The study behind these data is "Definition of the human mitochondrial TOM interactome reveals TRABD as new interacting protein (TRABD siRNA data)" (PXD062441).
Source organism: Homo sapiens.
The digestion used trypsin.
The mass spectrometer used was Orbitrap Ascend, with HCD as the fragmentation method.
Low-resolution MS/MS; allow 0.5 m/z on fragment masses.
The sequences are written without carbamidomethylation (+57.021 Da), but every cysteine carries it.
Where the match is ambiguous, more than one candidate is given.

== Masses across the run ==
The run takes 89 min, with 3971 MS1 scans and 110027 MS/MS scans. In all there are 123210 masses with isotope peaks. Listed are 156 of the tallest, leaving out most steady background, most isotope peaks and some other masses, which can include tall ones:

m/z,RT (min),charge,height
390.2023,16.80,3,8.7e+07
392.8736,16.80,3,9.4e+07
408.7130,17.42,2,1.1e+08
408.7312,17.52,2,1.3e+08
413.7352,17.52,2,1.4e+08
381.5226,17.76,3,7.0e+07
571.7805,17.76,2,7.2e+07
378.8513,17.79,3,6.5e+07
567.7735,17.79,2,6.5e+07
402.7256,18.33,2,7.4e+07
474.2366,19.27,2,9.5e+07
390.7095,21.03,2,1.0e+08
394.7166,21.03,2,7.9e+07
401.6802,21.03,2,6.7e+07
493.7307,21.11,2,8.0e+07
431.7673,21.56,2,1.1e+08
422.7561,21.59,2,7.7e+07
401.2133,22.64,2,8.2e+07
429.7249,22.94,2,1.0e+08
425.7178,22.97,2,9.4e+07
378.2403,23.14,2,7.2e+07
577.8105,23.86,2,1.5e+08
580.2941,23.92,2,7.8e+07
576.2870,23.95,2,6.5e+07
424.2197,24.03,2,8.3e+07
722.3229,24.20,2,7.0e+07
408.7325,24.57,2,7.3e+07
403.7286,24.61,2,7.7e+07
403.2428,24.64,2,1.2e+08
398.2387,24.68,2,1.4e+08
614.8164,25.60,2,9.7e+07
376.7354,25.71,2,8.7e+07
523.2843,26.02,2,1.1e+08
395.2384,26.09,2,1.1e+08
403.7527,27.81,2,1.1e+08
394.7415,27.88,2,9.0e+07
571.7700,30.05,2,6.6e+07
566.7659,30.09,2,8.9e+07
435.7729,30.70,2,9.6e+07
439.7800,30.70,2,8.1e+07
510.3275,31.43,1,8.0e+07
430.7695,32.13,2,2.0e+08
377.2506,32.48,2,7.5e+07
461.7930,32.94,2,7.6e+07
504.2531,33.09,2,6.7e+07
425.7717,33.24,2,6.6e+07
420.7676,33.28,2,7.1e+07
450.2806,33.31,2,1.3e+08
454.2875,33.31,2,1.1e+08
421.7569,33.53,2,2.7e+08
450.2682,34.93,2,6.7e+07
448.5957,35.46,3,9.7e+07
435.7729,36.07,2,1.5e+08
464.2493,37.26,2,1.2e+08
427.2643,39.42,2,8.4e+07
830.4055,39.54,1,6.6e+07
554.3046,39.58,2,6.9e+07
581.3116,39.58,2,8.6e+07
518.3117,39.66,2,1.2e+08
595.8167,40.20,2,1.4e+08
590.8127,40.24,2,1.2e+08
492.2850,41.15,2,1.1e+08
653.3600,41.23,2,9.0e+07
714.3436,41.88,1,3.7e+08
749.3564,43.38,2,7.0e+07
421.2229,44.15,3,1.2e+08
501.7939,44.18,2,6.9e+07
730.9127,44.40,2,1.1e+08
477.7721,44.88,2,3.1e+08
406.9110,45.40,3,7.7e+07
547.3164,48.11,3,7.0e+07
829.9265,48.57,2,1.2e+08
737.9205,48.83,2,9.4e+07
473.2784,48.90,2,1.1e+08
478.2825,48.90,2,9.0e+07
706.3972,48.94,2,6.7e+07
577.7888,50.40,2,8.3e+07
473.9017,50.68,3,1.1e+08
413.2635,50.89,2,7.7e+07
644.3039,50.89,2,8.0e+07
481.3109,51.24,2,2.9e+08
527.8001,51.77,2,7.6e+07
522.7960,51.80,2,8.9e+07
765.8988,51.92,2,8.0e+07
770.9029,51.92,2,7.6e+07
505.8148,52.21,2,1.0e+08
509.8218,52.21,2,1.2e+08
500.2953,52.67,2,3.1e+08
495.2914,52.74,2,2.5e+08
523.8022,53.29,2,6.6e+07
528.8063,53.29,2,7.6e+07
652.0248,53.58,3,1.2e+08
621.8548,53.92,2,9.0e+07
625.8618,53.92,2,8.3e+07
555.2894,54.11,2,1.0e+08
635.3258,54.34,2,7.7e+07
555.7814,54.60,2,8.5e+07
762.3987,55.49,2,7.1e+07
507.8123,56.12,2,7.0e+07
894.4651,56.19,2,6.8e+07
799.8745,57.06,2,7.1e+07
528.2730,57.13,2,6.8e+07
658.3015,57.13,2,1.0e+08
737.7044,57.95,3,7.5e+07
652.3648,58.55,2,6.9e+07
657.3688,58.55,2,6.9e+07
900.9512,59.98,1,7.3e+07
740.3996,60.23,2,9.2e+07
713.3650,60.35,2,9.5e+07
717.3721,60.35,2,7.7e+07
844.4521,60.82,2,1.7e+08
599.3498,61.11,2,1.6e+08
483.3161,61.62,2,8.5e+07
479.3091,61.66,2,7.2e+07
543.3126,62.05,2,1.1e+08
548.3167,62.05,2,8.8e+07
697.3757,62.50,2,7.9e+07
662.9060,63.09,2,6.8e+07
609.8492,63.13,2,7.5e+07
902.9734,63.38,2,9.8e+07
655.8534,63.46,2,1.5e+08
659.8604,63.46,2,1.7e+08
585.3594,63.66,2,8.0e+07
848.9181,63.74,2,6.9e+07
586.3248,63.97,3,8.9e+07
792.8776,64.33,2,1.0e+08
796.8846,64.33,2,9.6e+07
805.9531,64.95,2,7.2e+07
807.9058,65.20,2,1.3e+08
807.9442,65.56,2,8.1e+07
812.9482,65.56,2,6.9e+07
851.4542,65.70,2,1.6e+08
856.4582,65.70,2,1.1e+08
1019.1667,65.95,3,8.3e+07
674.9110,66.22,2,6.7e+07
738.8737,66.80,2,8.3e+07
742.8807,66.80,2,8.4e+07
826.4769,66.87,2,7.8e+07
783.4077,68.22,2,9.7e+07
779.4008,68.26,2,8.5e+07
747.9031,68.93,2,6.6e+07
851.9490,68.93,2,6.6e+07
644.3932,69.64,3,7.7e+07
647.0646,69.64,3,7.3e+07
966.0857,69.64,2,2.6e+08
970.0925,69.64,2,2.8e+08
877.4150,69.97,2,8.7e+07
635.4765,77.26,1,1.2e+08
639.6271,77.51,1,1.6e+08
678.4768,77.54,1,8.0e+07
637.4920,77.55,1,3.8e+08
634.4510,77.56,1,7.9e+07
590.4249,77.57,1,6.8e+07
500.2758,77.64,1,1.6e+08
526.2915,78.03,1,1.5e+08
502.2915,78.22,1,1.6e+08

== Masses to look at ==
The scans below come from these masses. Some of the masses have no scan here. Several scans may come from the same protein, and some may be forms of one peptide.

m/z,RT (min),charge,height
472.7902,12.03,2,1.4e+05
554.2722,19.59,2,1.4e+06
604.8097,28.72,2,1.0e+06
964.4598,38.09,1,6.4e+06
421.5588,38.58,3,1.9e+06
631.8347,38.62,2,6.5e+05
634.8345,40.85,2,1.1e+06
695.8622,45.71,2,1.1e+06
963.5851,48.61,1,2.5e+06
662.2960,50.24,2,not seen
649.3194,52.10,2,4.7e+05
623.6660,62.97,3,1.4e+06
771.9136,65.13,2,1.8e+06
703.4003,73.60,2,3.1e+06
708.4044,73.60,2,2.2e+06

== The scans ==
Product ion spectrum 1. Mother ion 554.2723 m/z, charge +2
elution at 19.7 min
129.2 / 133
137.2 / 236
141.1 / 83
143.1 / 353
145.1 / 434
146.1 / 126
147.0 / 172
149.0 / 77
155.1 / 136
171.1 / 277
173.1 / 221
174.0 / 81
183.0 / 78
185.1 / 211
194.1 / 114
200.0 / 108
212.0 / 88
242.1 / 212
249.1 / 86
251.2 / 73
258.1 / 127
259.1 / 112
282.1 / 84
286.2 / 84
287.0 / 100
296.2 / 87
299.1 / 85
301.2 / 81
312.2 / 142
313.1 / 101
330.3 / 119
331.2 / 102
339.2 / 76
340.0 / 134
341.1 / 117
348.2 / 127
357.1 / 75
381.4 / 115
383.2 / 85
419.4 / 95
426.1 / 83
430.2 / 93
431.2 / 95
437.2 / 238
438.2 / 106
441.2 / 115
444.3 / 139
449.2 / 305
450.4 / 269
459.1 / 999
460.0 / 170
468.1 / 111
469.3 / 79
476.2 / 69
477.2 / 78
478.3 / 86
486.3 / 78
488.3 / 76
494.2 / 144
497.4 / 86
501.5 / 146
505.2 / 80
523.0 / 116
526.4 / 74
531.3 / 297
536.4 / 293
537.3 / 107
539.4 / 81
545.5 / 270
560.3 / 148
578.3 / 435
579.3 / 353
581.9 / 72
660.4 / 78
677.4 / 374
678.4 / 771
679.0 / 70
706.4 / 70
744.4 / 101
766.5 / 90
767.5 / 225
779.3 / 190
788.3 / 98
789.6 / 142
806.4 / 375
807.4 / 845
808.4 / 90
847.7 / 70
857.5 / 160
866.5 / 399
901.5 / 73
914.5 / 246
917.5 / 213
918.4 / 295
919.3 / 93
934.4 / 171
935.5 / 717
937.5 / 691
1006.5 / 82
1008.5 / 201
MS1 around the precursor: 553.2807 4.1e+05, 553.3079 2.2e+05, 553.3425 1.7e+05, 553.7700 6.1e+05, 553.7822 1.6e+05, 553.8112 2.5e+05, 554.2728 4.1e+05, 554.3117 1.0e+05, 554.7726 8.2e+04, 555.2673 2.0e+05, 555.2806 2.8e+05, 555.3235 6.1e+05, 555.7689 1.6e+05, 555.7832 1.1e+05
Identified fragments:
- 155.1: y1
- 357.1: y3
- 444.3: y4
- 531.3: y5
- 678.4: y6
- 779.3: y7
- 866.5: y8
- 937.5: y9
- 1008.5: y10
- 171.1: b2
- 430.2: b5
- 137.2: y1-H2O
- 339.2: y3-H2O
- 660.4: y6-H2O
- 935.5: b10-H2O
- 143.1: a2
- 242.1: b3 or y2
- 545.5: precursor-H2O²⁺
Assignment: VAASTFSSDSK(+8.01)
P(correct): 0.99
Protein: U3 small nucleolar RNA-associated protein 18 homolog (UTP18, Q9Y5J1)

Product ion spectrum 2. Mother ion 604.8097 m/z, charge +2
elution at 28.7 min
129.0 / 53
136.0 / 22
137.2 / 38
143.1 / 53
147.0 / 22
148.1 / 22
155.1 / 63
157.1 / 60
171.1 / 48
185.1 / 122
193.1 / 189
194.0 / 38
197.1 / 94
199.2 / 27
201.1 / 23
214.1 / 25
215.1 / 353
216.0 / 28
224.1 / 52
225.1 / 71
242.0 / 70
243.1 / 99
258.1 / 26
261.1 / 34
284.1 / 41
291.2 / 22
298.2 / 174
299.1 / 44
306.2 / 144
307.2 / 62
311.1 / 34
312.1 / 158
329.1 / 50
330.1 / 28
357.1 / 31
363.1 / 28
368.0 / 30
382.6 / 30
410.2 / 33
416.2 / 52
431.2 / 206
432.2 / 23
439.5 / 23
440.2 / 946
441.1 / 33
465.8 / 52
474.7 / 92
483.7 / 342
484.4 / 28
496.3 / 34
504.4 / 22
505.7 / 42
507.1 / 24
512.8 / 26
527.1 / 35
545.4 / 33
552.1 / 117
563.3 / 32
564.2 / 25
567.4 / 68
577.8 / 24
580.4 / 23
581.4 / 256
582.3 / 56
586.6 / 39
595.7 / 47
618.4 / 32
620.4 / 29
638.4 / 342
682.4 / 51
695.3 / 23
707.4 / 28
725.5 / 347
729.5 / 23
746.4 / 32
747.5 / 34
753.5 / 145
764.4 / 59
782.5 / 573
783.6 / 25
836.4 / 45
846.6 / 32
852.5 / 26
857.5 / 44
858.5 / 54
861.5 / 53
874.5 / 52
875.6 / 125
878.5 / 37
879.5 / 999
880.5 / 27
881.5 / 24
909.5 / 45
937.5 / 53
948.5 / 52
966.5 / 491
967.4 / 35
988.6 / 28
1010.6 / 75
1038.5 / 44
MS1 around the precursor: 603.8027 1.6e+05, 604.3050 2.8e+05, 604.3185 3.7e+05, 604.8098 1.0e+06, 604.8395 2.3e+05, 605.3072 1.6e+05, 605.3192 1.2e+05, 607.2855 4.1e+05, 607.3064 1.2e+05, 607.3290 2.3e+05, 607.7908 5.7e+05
Identified fragments:
- 185.1: y1
- 298.2: y2
- 581.4: y5
- 638.4: y6
- 725.5: y7
- 782.5: y8
- 879.5: y9
- 440.2: y9²⁺
- 966.5: y10
- 483.7: y10²⁺
- 243.1: b2
- 620.4: y6-H2O
- 861.5: y9-H2O
- 431.2: y9-H2O²⁺
- 312.1: b3-H2O
- 215.1: a2
- 582.3: y5 isotope
- 783.6: y8 isotope
- 880.5: y9 isotope
- 967.4: y10 isotope
Assignment: EISPGSGPGEIR(+10.01)
P(correct): 0.99
Protein: Band 4.1-like protein 2 (EPB41L2, O43491)

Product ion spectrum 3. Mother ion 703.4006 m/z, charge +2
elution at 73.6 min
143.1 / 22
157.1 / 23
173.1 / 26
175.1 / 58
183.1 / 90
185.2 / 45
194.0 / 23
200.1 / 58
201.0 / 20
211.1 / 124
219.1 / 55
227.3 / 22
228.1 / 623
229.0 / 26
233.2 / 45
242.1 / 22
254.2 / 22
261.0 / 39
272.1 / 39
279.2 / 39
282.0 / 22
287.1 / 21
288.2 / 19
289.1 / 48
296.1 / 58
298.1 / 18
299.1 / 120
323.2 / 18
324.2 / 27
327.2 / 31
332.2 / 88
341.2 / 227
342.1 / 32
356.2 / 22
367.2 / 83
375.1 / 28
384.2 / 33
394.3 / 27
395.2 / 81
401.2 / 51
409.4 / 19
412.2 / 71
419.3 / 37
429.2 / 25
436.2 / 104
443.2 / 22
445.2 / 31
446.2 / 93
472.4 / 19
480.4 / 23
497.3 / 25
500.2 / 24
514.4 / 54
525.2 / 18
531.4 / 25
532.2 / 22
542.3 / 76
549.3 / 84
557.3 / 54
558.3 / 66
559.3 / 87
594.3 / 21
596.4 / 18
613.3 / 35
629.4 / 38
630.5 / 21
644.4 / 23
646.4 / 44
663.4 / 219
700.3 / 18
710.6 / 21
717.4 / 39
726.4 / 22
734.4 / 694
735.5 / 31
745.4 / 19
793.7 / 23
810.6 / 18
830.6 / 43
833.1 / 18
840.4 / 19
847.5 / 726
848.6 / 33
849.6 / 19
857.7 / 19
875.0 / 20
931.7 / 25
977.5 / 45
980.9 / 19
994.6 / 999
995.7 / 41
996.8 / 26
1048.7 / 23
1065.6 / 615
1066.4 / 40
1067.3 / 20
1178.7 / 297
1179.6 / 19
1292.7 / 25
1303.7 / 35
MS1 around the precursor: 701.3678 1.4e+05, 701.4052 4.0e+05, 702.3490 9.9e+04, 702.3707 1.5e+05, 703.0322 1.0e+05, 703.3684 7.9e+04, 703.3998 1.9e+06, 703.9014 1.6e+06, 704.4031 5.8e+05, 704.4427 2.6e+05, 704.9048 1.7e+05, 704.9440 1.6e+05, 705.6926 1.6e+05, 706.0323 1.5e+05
Identified fragments:
- 175.1: y1
- 289.1: y2
- 436.2: y3
- 549.3: y4
- 663.4: y5
- 734.4: y6
- 847.5: y7
- 994.6: y8
- 1065.6: y9
- 1178.7: y10
- 1292.7: y11
- 228.1: b2
- 341.2: b3
- 412.2: b4
- 559.3: b5
- 157.1: y1-H2O
- 272.1: y2-NH3
- 646.4: y5-NH3
- 717.4: y6-NH3
- 977.5: y8-NH3
- 211.1: b2-NH3
- 323.2: b3-H2O
- 324.2: b3-NH3
- 394.3: b4-H2O
- 395.2: b4-NH3
- 542.3: b5-NH3
- 726.4: b7-NH3
- 200.1: a2
- 384.2: a4
- 644.4: a6
- 735.5: y6 isotope
- 848.6: y7 isotope
- 995.7: y8 isotope
- 1066.4: y9 isotope
- 1179.6: y10 isotope
Assignment: LNLAFIANLFNR
P(correct): 0.99
Protein: Plastin-2 (LCP1, P13796)

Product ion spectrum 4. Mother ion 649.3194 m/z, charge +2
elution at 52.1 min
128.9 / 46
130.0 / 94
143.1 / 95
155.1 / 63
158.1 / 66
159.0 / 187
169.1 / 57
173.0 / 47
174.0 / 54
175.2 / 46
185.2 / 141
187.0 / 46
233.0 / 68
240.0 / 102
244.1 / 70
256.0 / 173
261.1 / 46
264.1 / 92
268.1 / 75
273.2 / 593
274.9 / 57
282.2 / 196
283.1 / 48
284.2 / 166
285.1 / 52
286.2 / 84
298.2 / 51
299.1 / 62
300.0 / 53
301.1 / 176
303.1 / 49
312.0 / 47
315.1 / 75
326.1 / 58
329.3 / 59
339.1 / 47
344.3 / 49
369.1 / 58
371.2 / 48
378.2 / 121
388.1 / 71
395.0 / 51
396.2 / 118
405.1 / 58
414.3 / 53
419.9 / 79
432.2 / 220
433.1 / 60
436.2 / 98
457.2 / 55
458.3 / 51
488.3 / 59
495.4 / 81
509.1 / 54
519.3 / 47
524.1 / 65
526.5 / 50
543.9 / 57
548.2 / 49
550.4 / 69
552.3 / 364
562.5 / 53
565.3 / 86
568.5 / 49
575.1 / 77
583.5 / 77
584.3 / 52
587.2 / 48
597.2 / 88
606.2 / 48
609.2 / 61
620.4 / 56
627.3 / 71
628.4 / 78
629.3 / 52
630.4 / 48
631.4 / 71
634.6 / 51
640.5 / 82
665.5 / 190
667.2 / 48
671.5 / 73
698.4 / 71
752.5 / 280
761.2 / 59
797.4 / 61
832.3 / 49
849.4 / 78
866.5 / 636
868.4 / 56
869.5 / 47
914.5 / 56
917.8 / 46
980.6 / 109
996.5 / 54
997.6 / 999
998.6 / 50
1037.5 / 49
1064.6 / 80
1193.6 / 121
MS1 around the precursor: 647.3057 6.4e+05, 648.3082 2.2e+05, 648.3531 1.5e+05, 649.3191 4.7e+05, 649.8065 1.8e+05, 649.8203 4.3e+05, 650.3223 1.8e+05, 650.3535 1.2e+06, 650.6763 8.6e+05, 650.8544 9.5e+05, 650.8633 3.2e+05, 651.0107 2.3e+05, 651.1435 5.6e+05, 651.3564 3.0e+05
Identified fragments:
- 185.2: y1
- 282.2: y2
- 396.2: y3
- 495.4: y4
- 552.3: y5
- 665.5: y6
- 752.5: y7
- 866.5: y8
- 997.6: y9
- 301.1: b2
- 432.2: b3
- 264.1: y2-H2O
- 378.2: y3-H2O
- 849.4: y8-NH3
- 980.6: y9-NH3
- 284.2: b2-NH3
- 414.3: b3-H2O
- 273.2: a2
- 640.5: precursor-H2O²⁺
- 159.0: W immonium
- 433.1: b3 isotope
Assignment: NWMNSLGVNPR(+10.01)
P(correct): 0.99
Protein: Plastin-2 (LCP1, P13796)

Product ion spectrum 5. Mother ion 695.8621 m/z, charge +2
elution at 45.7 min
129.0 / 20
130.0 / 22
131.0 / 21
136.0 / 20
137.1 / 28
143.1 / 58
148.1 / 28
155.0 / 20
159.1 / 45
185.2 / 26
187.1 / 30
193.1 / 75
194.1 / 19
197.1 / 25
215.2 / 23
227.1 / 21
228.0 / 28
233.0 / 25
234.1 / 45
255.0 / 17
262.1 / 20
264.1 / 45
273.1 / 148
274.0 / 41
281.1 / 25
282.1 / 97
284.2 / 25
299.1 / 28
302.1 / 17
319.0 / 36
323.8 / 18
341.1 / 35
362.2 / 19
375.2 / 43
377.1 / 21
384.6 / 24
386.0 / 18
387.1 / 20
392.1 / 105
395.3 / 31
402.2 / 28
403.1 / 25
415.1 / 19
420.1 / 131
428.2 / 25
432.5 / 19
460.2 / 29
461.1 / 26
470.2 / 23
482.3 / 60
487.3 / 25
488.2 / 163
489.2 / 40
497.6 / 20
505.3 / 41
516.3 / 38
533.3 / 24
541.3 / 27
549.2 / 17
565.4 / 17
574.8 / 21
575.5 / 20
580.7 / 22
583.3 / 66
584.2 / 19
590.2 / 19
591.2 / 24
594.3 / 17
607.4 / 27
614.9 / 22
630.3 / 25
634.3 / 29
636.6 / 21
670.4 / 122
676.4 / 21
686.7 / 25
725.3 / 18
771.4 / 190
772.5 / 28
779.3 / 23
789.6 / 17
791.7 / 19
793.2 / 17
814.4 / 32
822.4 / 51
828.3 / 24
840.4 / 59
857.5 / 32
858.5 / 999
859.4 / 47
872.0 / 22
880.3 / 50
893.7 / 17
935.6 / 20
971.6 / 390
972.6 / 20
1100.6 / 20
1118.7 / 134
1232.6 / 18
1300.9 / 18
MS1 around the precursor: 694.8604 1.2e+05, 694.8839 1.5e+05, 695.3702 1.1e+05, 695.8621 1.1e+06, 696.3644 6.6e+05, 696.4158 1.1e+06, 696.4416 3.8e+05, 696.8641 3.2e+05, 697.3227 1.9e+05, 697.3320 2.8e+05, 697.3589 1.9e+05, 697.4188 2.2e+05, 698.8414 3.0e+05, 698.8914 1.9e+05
Identified fragments:
- 185.2: y1
- 282.1: y2
- 395.3: y3
- 482.3: y4
- 583.3: y5
- 670.4: y6
- 771.4: y7
- 858.5: y8
- 971.6: y9
- 1118.7: y10
- 159.1: b2
- 273.1: b3
- 420.1: b4
- 533.3: b5
- 840.4: y8-H2O
- 1100.6: y10-H2O
- 402.2: b4-H2O
- 516.3: b5-NH3
- 392.1: a4
- 505.3: a5
- 584.2: y5 isotope
- 772.5: y7 isotope
- 859.4: y8 isotope
- 972.6: y9 isotope
Assignment: TGNFISTSTSLPR(+10.01)
P(correct): 0.99
Protein: U3 small nucleolar RNA-associated protein 18 homolog (UTP18, Q9Y5J1)

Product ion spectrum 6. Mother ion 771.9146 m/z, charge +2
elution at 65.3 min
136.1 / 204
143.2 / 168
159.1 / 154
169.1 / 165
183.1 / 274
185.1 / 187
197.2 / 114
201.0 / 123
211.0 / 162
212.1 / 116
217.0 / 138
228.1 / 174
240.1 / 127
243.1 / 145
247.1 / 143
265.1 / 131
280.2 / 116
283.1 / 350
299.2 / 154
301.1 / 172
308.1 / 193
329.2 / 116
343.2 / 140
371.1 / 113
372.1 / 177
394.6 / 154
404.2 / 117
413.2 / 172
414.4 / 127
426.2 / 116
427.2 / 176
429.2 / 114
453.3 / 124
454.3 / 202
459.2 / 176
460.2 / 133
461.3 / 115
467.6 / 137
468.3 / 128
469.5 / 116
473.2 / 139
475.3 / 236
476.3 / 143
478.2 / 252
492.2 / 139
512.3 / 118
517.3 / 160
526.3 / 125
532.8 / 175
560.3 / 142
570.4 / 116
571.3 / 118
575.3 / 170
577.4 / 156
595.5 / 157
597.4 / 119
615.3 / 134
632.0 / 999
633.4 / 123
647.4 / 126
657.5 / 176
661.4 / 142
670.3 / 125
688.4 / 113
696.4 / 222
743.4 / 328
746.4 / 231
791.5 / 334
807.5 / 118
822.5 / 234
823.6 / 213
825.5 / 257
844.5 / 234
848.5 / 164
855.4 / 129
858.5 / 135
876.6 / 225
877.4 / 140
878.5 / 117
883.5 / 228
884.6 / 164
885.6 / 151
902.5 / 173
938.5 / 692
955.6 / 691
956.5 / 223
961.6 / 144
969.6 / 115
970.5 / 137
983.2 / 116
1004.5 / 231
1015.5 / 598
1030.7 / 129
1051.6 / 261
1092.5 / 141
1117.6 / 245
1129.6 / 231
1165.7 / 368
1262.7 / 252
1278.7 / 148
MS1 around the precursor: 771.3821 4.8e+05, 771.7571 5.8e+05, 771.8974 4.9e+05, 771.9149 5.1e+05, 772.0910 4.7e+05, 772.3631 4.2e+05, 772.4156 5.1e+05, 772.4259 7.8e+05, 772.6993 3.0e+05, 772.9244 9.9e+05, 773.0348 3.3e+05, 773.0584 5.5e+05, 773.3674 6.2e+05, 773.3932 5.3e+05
Identified fragments:
- 283.1: y2
- 454.3: y5
- 696.4: y7
- 825.5: y8
- 413.2: y8²⁺
- 938.5: y9
- 1051.6: y10
- 526.3: y10²⁺
- 1165.7: y11
- 1278.7: y12
- 265.1: b2
- 492.2: b4
- 247.1: b2-H2O
- 475.3: b4-NH3
- 1129.6: b10-NH3
- 577.4: a5
Assignment: YTLNILEEIGGGQK(+8.01)
P(correct): 0.99
Protein: Plastin-2 (LCP1, P13796)

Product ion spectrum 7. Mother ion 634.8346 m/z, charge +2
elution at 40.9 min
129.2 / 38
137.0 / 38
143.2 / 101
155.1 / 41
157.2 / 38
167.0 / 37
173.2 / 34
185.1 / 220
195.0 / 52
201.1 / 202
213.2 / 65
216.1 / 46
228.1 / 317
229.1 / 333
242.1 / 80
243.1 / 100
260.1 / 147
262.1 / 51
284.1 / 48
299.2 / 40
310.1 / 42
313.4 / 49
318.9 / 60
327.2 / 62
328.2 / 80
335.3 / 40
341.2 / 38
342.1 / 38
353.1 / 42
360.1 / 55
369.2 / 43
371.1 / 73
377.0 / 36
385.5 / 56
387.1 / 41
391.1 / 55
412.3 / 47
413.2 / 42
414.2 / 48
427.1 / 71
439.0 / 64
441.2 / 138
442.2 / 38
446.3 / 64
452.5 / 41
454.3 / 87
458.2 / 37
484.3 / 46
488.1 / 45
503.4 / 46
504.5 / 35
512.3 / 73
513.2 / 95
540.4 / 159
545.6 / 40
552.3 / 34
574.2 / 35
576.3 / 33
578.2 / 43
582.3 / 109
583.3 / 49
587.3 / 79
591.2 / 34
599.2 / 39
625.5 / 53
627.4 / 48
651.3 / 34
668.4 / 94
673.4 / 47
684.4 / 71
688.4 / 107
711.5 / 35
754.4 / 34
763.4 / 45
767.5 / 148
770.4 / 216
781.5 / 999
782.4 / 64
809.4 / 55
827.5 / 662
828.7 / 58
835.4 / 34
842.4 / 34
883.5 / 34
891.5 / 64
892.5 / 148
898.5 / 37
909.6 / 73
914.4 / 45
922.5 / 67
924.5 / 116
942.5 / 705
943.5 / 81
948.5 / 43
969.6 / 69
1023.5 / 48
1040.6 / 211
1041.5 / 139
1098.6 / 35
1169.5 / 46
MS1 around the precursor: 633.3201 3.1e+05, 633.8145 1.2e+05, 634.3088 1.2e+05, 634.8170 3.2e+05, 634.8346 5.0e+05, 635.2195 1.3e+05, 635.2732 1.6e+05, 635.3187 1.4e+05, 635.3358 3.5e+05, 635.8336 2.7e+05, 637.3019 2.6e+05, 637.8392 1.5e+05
Identified fragments:
- 155.1: y1
- 242.1: y2
- 341.2: y3
- 454.3: y4
- 684.4: y6
- 781.5: y7
- 909.6: y8
- 1040.6: y9
- 1169.5: y10
- 229.1: b2
- 360.1: b3
- 488.1: b4
- 763.4: y7-H2O
- 891.5: y8-H2O
- 892.5: y8-NH3
- 1023.5: y9-NH3
- 342.1: b3-H2O
- 668.4: b6-H2O
- 201.1: a2
- 782.4: y7 isotope
- 1041.5: y9 isotope
Assignment: VEMQPTELVSK(+8.01)
P(correct): 0.99
Protein: Band 4.1-like protein 2 (EPB41L2, O43491)

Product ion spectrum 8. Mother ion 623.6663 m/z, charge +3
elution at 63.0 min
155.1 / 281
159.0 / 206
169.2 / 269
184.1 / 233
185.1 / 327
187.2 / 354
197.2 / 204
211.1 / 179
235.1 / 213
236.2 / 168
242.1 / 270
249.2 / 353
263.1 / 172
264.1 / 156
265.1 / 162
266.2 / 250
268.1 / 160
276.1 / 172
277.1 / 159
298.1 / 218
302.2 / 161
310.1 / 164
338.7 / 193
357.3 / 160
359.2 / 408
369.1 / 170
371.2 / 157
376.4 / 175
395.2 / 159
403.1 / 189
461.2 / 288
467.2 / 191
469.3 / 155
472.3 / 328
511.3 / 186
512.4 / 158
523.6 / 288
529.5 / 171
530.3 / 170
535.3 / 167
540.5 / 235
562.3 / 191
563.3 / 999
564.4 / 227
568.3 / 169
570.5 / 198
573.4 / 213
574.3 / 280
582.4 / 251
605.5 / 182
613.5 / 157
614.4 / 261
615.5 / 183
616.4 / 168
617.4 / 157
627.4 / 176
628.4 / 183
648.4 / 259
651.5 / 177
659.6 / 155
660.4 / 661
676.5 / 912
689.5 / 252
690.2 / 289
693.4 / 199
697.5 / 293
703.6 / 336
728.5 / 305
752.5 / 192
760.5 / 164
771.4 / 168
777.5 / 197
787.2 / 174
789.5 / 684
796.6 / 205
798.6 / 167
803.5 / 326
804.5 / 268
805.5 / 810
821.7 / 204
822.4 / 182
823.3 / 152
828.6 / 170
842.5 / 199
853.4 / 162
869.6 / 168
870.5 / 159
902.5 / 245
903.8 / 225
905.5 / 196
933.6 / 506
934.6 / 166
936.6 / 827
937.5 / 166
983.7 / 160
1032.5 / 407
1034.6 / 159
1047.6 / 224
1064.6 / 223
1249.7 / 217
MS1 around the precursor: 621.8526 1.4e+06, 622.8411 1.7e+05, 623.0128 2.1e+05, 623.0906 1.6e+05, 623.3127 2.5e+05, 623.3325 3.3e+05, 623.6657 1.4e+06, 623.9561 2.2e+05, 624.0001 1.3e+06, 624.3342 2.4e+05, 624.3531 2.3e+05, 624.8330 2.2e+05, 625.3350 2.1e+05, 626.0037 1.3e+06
Identified fragments:
- 155.1: y1
- 302.2: y2
- 359.2: y3
- 472.3: y4
- 573.4: y5
- 660.4: y6
- 789.5: y7
- 936.6: y8
- 1064.6: y9
- 266.2: b2
- 563.3: b5
- 676.5: b6
- 338.7: b6²⁺
- 805.5: b7
- 933.6: b8
- 467.2: b8²⁺
- 605.5: b10²⁺
- 771.4: y7-H2O
- 249.2: b2-NH3
- 535.3: a5
- 648.4: a6
- 777.5: a7
- 564.4: b5 isotope
- 934.6: b8 isotope
- 937.5: y8 isotope
Assignment: VR(+10.01)PAELEQFESTIGFK(+8.01)
P(correct): 0.99
Protein: Band 4.1-like protein 2 (EPB41L2, O43491)

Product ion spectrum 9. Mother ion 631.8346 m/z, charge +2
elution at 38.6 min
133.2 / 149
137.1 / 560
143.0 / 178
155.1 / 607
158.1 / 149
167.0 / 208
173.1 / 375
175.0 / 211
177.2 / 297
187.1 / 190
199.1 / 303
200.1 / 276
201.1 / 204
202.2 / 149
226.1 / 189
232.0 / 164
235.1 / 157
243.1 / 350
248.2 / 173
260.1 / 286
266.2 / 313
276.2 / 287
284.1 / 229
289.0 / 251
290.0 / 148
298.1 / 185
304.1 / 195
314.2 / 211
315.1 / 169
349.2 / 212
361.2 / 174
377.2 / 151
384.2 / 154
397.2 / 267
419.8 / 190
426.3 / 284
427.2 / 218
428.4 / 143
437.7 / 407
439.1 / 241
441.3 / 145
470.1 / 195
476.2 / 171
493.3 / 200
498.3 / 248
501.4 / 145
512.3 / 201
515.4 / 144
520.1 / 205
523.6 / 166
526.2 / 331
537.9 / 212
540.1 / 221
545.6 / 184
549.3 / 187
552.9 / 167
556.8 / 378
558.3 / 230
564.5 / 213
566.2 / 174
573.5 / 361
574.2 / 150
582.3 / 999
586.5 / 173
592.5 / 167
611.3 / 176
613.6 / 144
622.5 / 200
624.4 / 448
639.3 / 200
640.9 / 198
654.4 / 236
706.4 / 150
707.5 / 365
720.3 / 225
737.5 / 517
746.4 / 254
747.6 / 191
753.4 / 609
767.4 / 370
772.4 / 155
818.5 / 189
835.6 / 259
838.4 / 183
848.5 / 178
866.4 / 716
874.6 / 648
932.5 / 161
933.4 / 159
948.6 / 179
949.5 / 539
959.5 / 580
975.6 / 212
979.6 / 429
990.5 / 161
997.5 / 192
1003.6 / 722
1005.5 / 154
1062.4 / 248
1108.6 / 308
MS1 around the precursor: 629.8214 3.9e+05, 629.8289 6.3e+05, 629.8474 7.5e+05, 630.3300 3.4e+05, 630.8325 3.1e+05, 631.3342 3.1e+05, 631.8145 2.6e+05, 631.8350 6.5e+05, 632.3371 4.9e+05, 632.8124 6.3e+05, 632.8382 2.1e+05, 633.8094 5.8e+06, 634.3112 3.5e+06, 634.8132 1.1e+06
Identified fragments:
- 155.1: y1
- 284.1: y2
- 397.2: y3
- 624.4: y5
- 737.5: y6
- 874.6: y7
- 437.7: y7²⁺
- 1003.6: y8
- 582.3: y9²⁺
- 260.1: b2
- 526.2: b4
- 639.3: b5
- 753.4: b6
- 866.4: b7
- 979.6: b8
- 1108.6: b9
- 137.1: y1-H2O
- 848.5: b7-H2O
- 361.2: a3
- 498.3: a4
- 493.3: y4-NH3 or y8-H2O²⁺
Assignment: VCEHLNLLEK(+8.01)
P(correct): 0.99
Protein: Band 4.1-like protein 2 (EPB41L2, O43491) (or a close relative)

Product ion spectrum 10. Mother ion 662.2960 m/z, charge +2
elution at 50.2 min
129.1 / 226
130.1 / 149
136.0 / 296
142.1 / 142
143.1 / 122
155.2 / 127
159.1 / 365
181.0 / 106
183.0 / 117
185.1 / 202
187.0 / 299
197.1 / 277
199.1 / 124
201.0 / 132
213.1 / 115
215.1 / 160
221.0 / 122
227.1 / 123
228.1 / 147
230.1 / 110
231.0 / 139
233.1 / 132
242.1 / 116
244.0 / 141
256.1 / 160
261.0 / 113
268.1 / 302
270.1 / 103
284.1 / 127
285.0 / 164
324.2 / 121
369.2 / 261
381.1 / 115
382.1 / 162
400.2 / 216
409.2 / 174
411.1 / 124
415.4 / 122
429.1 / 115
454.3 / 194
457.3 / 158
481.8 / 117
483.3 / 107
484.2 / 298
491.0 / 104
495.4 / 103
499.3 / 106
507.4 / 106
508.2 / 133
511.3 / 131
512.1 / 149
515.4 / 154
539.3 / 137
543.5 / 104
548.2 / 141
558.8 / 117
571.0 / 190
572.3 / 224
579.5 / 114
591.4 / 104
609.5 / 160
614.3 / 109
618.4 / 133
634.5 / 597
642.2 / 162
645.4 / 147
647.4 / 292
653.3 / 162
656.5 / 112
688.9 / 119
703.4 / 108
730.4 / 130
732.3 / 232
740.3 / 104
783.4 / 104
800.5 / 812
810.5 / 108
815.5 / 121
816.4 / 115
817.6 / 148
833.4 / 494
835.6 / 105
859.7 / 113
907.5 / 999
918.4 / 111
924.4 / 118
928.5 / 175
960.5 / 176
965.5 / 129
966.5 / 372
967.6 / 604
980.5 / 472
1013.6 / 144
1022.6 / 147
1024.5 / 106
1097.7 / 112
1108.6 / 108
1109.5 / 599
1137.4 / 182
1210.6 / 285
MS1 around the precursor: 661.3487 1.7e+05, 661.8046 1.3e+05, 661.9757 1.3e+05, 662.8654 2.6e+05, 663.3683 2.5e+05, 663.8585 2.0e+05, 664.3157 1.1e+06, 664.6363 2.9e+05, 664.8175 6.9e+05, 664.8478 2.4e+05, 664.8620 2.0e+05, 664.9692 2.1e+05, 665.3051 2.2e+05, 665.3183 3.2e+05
Identified fragments:
- 185.1: y1
- 256.1: y2
- 369.2: y3
- 484.2: y4
- 647.4: y5
- 324.2: y5²⁺
- 810.5: y6
- 907.5: y7
- 454.3: y7²⁺
- 1022.6: y8
- 1137.4: y9
- 284.1: b2-H2O
- 653.3: precursor-H2O²⁺
- 136.0: Y immonium
Assignment: WDDPYYDIAR(+10.01)
P(correct): 0.99
Protein: Rho GTPase-activating protein 1 (ARHGAP1, Q07960)

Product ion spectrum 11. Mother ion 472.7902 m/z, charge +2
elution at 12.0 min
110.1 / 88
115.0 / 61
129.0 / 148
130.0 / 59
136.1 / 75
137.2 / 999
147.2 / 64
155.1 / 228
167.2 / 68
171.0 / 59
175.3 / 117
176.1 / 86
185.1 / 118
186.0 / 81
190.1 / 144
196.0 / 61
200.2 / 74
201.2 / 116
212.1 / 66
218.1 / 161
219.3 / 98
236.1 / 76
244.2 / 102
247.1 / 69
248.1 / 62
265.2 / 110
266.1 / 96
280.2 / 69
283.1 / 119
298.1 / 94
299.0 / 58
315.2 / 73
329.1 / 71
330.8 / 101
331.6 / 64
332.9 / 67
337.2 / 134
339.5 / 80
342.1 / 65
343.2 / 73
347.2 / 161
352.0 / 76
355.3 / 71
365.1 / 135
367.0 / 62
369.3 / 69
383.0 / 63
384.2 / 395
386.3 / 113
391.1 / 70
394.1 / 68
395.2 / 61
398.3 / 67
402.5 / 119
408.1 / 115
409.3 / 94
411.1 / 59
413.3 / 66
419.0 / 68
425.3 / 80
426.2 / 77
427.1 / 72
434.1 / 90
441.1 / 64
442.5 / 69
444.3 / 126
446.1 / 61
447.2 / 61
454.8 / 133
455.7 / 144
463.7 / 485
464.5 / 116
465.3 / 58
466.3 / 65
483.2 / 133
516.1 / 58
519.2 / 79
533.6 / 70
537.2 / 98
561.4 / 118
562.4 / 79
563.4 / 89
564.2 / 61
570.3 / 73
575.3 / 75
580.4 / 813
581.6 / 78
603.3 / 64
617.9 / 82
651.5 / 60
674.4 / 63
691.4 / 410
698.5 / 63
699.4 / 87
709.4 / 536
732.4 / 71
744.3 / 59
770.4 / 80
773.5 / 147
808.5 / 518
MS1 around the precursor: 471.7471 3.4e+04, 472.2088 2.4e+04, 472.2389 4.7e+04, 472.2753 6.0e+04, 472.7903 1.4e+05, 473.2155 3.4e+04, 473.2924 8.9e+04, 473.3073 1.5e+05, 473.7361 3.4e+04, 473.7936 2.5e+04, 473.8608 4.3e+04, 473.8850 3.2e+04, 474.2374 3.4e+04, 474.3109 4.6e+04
Identified fragments:
- 155.1: y1
- 283.1: y2
- 384.2: y3
- 483.2: y4
- 580.4: y5
- 709.4: y6
- 808.5: y7
- 365.1: b3
- 561.4: b5
- 137.2: y1-H2O
- 265.2: y2-H2O
- 466.3: y4-NH3
- 218.1: b2-H2O
- 347.2: b3-H2O
- 444.3: b4-H2O
- 773.5: b7-NH3
- 337.2: a3
- 463.7: precursor-H2O²⁺
- 581.6: y5 isotope
Assignment: K(+8.01)VEPVTQK(+8.01)
P(correct): 0.99
Protein: Band 4.1-like protein 2 (EPB41L2, O43491)

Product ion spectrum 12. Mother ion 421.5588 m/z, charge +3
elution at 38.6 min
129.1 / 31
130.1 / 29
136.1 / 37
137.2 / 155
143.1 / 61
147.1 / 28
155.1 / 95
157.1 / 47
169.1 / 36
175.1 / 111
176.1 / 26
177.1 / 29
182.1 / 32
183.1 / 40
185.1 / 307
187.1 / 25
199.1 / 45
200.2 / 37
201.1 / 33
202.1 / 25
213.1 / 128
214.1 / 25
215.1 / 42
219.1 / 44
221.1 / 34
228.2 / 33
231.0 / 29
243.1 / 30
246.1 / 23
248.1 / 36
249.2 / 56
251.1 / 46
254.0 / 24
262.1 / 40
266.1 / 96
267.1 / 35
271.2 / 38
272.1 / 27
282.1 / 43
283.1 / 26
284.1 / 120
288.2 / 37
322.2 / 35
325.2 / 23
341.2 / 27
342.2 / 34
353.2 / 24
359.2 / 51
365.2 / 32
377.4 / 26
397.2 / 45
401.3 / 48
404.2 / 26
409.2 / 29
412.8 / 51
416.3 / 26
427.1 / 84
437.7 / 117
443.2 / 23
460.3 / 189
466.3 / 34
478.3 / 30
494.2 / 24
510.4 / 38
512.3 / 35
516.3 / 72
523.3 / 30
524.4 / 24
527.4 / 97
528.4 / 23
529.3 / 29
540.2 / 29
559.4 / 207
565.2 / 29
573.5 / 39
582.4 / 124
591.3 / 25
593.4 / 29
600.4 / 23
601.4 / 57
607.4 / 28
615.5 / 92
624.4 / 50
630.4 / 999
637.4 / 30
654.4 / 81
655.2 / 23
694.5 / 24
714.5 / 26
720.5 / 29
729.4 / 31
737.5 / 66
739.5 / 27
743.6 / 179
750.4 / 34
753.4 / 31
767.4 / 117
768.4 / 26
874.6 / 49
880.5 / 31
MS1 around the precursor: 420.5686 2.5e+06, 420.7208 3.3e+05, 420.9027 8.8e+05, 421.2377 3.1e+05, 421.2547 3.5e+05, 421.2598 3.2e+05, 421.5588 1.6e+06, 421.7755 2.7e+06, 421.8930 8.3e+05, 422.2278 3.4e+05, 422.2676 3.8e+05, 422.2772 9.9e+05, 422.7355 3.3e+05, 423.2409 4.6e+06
The same neutral mass as scan 9, in a different charge state and at about the same time. Recurring here: that scan's y1, y2, y3, y5, y6, y7, y7²⁺ and y9²⁺.
Identified fragments:
- 155.1: y1
- 284.1: y2
- 397.2: y3
- 510.4: y4
- 624.4: y5
- 737.5: y6
- 874.6: y7
- 437.7: y7²⁺
- 582.4: y9²⁺
- 137.2: y1-H2O
- 266.1: y2-H2O
Assignment: VCEHLNLLEK(+8.01)
P(correct): 0.90
Protein: Band 4.1-like protein 2 (EPB41L2, O43491) (or a close relative)

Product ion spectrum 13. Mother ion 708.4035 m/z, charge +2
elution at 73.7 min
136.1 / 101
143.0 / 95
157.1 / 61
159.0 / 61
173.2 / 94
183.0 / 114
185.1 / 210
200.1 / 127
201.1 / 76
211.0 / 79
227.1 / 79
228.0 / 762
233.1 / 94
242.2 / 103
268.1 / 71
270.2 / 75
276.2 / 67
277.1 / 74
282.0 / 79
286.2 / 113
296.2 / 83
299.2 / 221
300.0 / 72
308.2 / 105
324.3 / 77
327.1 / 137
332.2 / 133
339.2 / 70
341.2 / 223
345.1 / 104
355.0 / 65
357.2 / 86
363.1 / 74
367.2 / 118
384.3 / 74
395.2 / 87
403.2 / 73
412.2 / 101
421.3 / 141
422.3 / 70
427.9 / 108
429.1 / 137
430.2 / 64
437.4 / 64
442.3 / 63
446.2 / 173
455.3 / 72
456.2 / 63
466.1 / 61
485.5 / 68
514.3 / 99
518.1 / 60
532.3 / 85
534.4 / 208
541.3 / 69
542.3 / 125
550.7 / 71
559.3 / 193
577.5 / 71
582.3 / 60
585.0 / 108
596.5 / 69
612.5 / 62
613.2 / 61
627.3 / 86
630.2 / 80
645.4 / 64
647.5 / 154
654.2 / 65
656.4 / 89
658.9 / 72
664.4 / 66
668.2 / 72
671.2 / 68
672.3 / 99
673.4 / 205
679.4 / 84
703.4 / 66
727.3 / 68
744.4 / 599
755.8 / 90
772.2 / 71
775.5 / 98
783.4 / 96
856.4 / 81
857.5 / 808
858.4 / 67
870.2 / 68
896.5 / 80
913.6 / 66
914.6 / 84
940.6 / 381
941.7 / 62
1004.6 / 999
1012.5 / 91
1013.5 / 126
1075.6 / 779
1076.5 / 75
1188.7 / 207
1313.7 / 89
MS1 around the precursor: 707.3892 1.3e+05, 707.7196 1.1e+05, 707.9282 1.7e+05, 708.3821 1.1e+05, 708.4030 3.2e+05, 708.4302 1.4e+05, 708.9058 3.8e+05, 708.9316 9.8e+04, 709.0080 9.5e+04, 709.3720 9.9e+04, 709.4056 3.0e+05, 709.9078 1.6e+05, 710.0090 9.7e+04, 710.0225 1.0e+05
Compared with scan 3, this peptide measures about 10.01 Da heavier. Recurring here: that scan's b2, b3 and b4. Shifted by that mass: scan 3's y1 to 185.1, y2 to 299.2, y3 to 446.2, y5 to 673.4, y6 to 744.4.
Identified fragments:
- 185.1: y1
- 299.2: y2
- 446.2: y3
- 673.4: y5
- 744.4: y6
- 857.5: y7
- 1004.6: y8
- 1075.6: y9
- 1188.7: y10
- 228.0: b2
- 341.2: b3
- 412.2: b4
- 672.3: b6
- 656.4: y5-NH3
- 727.3: y6-NH3
- 211.0: b2-NH3
- 324.3: b3-NH3
- 395.2: b4-NH3
- 200.1: a2
- 384.3: a4
- 429.1: y3-NH3 or y7²⁺
- 542.3: b5-NH3 or y4-NH3
- 559.3: y4 or b5
- 858.4: y7 isotope
- 1076.5: y9 isotope
Assignment: LNLAFIANLFNR(+10.01)
P(correct): 0.99
Protein: Plastin-2 (LCP1, P13796)

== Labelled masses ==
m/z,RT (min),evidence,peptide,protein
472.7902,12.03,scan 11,K(+8.01)VEPVTQK(+8.01),EPB41L2
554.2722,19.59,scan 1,VAASTFSSDSK(+8.01),UTP18
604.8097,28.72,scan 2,EISPGSGPGEIR(+10.01),EPB41L2
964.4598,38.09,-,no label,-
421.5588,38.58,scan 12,VCEHLNLLEK(+8.01),EPB41L2 (or a close relative)
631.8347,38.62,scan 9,VCEHLNLLEK(+8.01),EPB41L2 (or a close relative)
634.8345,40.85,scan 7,VEMQPTELVSK(+8.01),EPB41L2
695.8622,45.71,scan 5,TGNFISTSTSLPR(+10.01),UTP18
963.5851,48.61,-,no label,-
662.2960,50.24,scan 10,WDDPYYDIAR(+10.01),ARHGAP1
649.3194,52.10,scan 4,NWMNSLGVNPR(+10.01),LCP1
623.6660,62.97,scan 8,VR(+10.01)PAELEQFESTIGFK(+8.01),EPB41L2
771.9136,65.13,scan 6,YTLNILEEIGGGQK(+8.01),LCP1
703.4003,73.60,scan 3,LNLAFIANLFNR,LCP1
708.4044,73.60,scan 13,LNLAFIANLFNR(+10.01),LCP1

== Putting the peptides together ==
- Scans 1 and 5: 2 peptides of U3 small nucleolar RNA-associated protein 18 homolog (UTP18, Q9Y5J1). These scans cover residues 221-233 and 385-395 of its 556 residues.
- Scans 2, 7, 8, 9, 11 and 12: 5 peptides of Band 4.1-like protein 2 (EPB41L2, O43491). These scans cover residues 161-171, 247-256, 459-474 and 713-732 of its 1005 residues. 1 of the peptides could also come from a close relative.
- Scans 3, 4, 6 and 13: 3 peptides of Plastin-2 (LCP1, P13796). These scans cover residues 362-373, 402-412 and 502-515 of its 627 residues.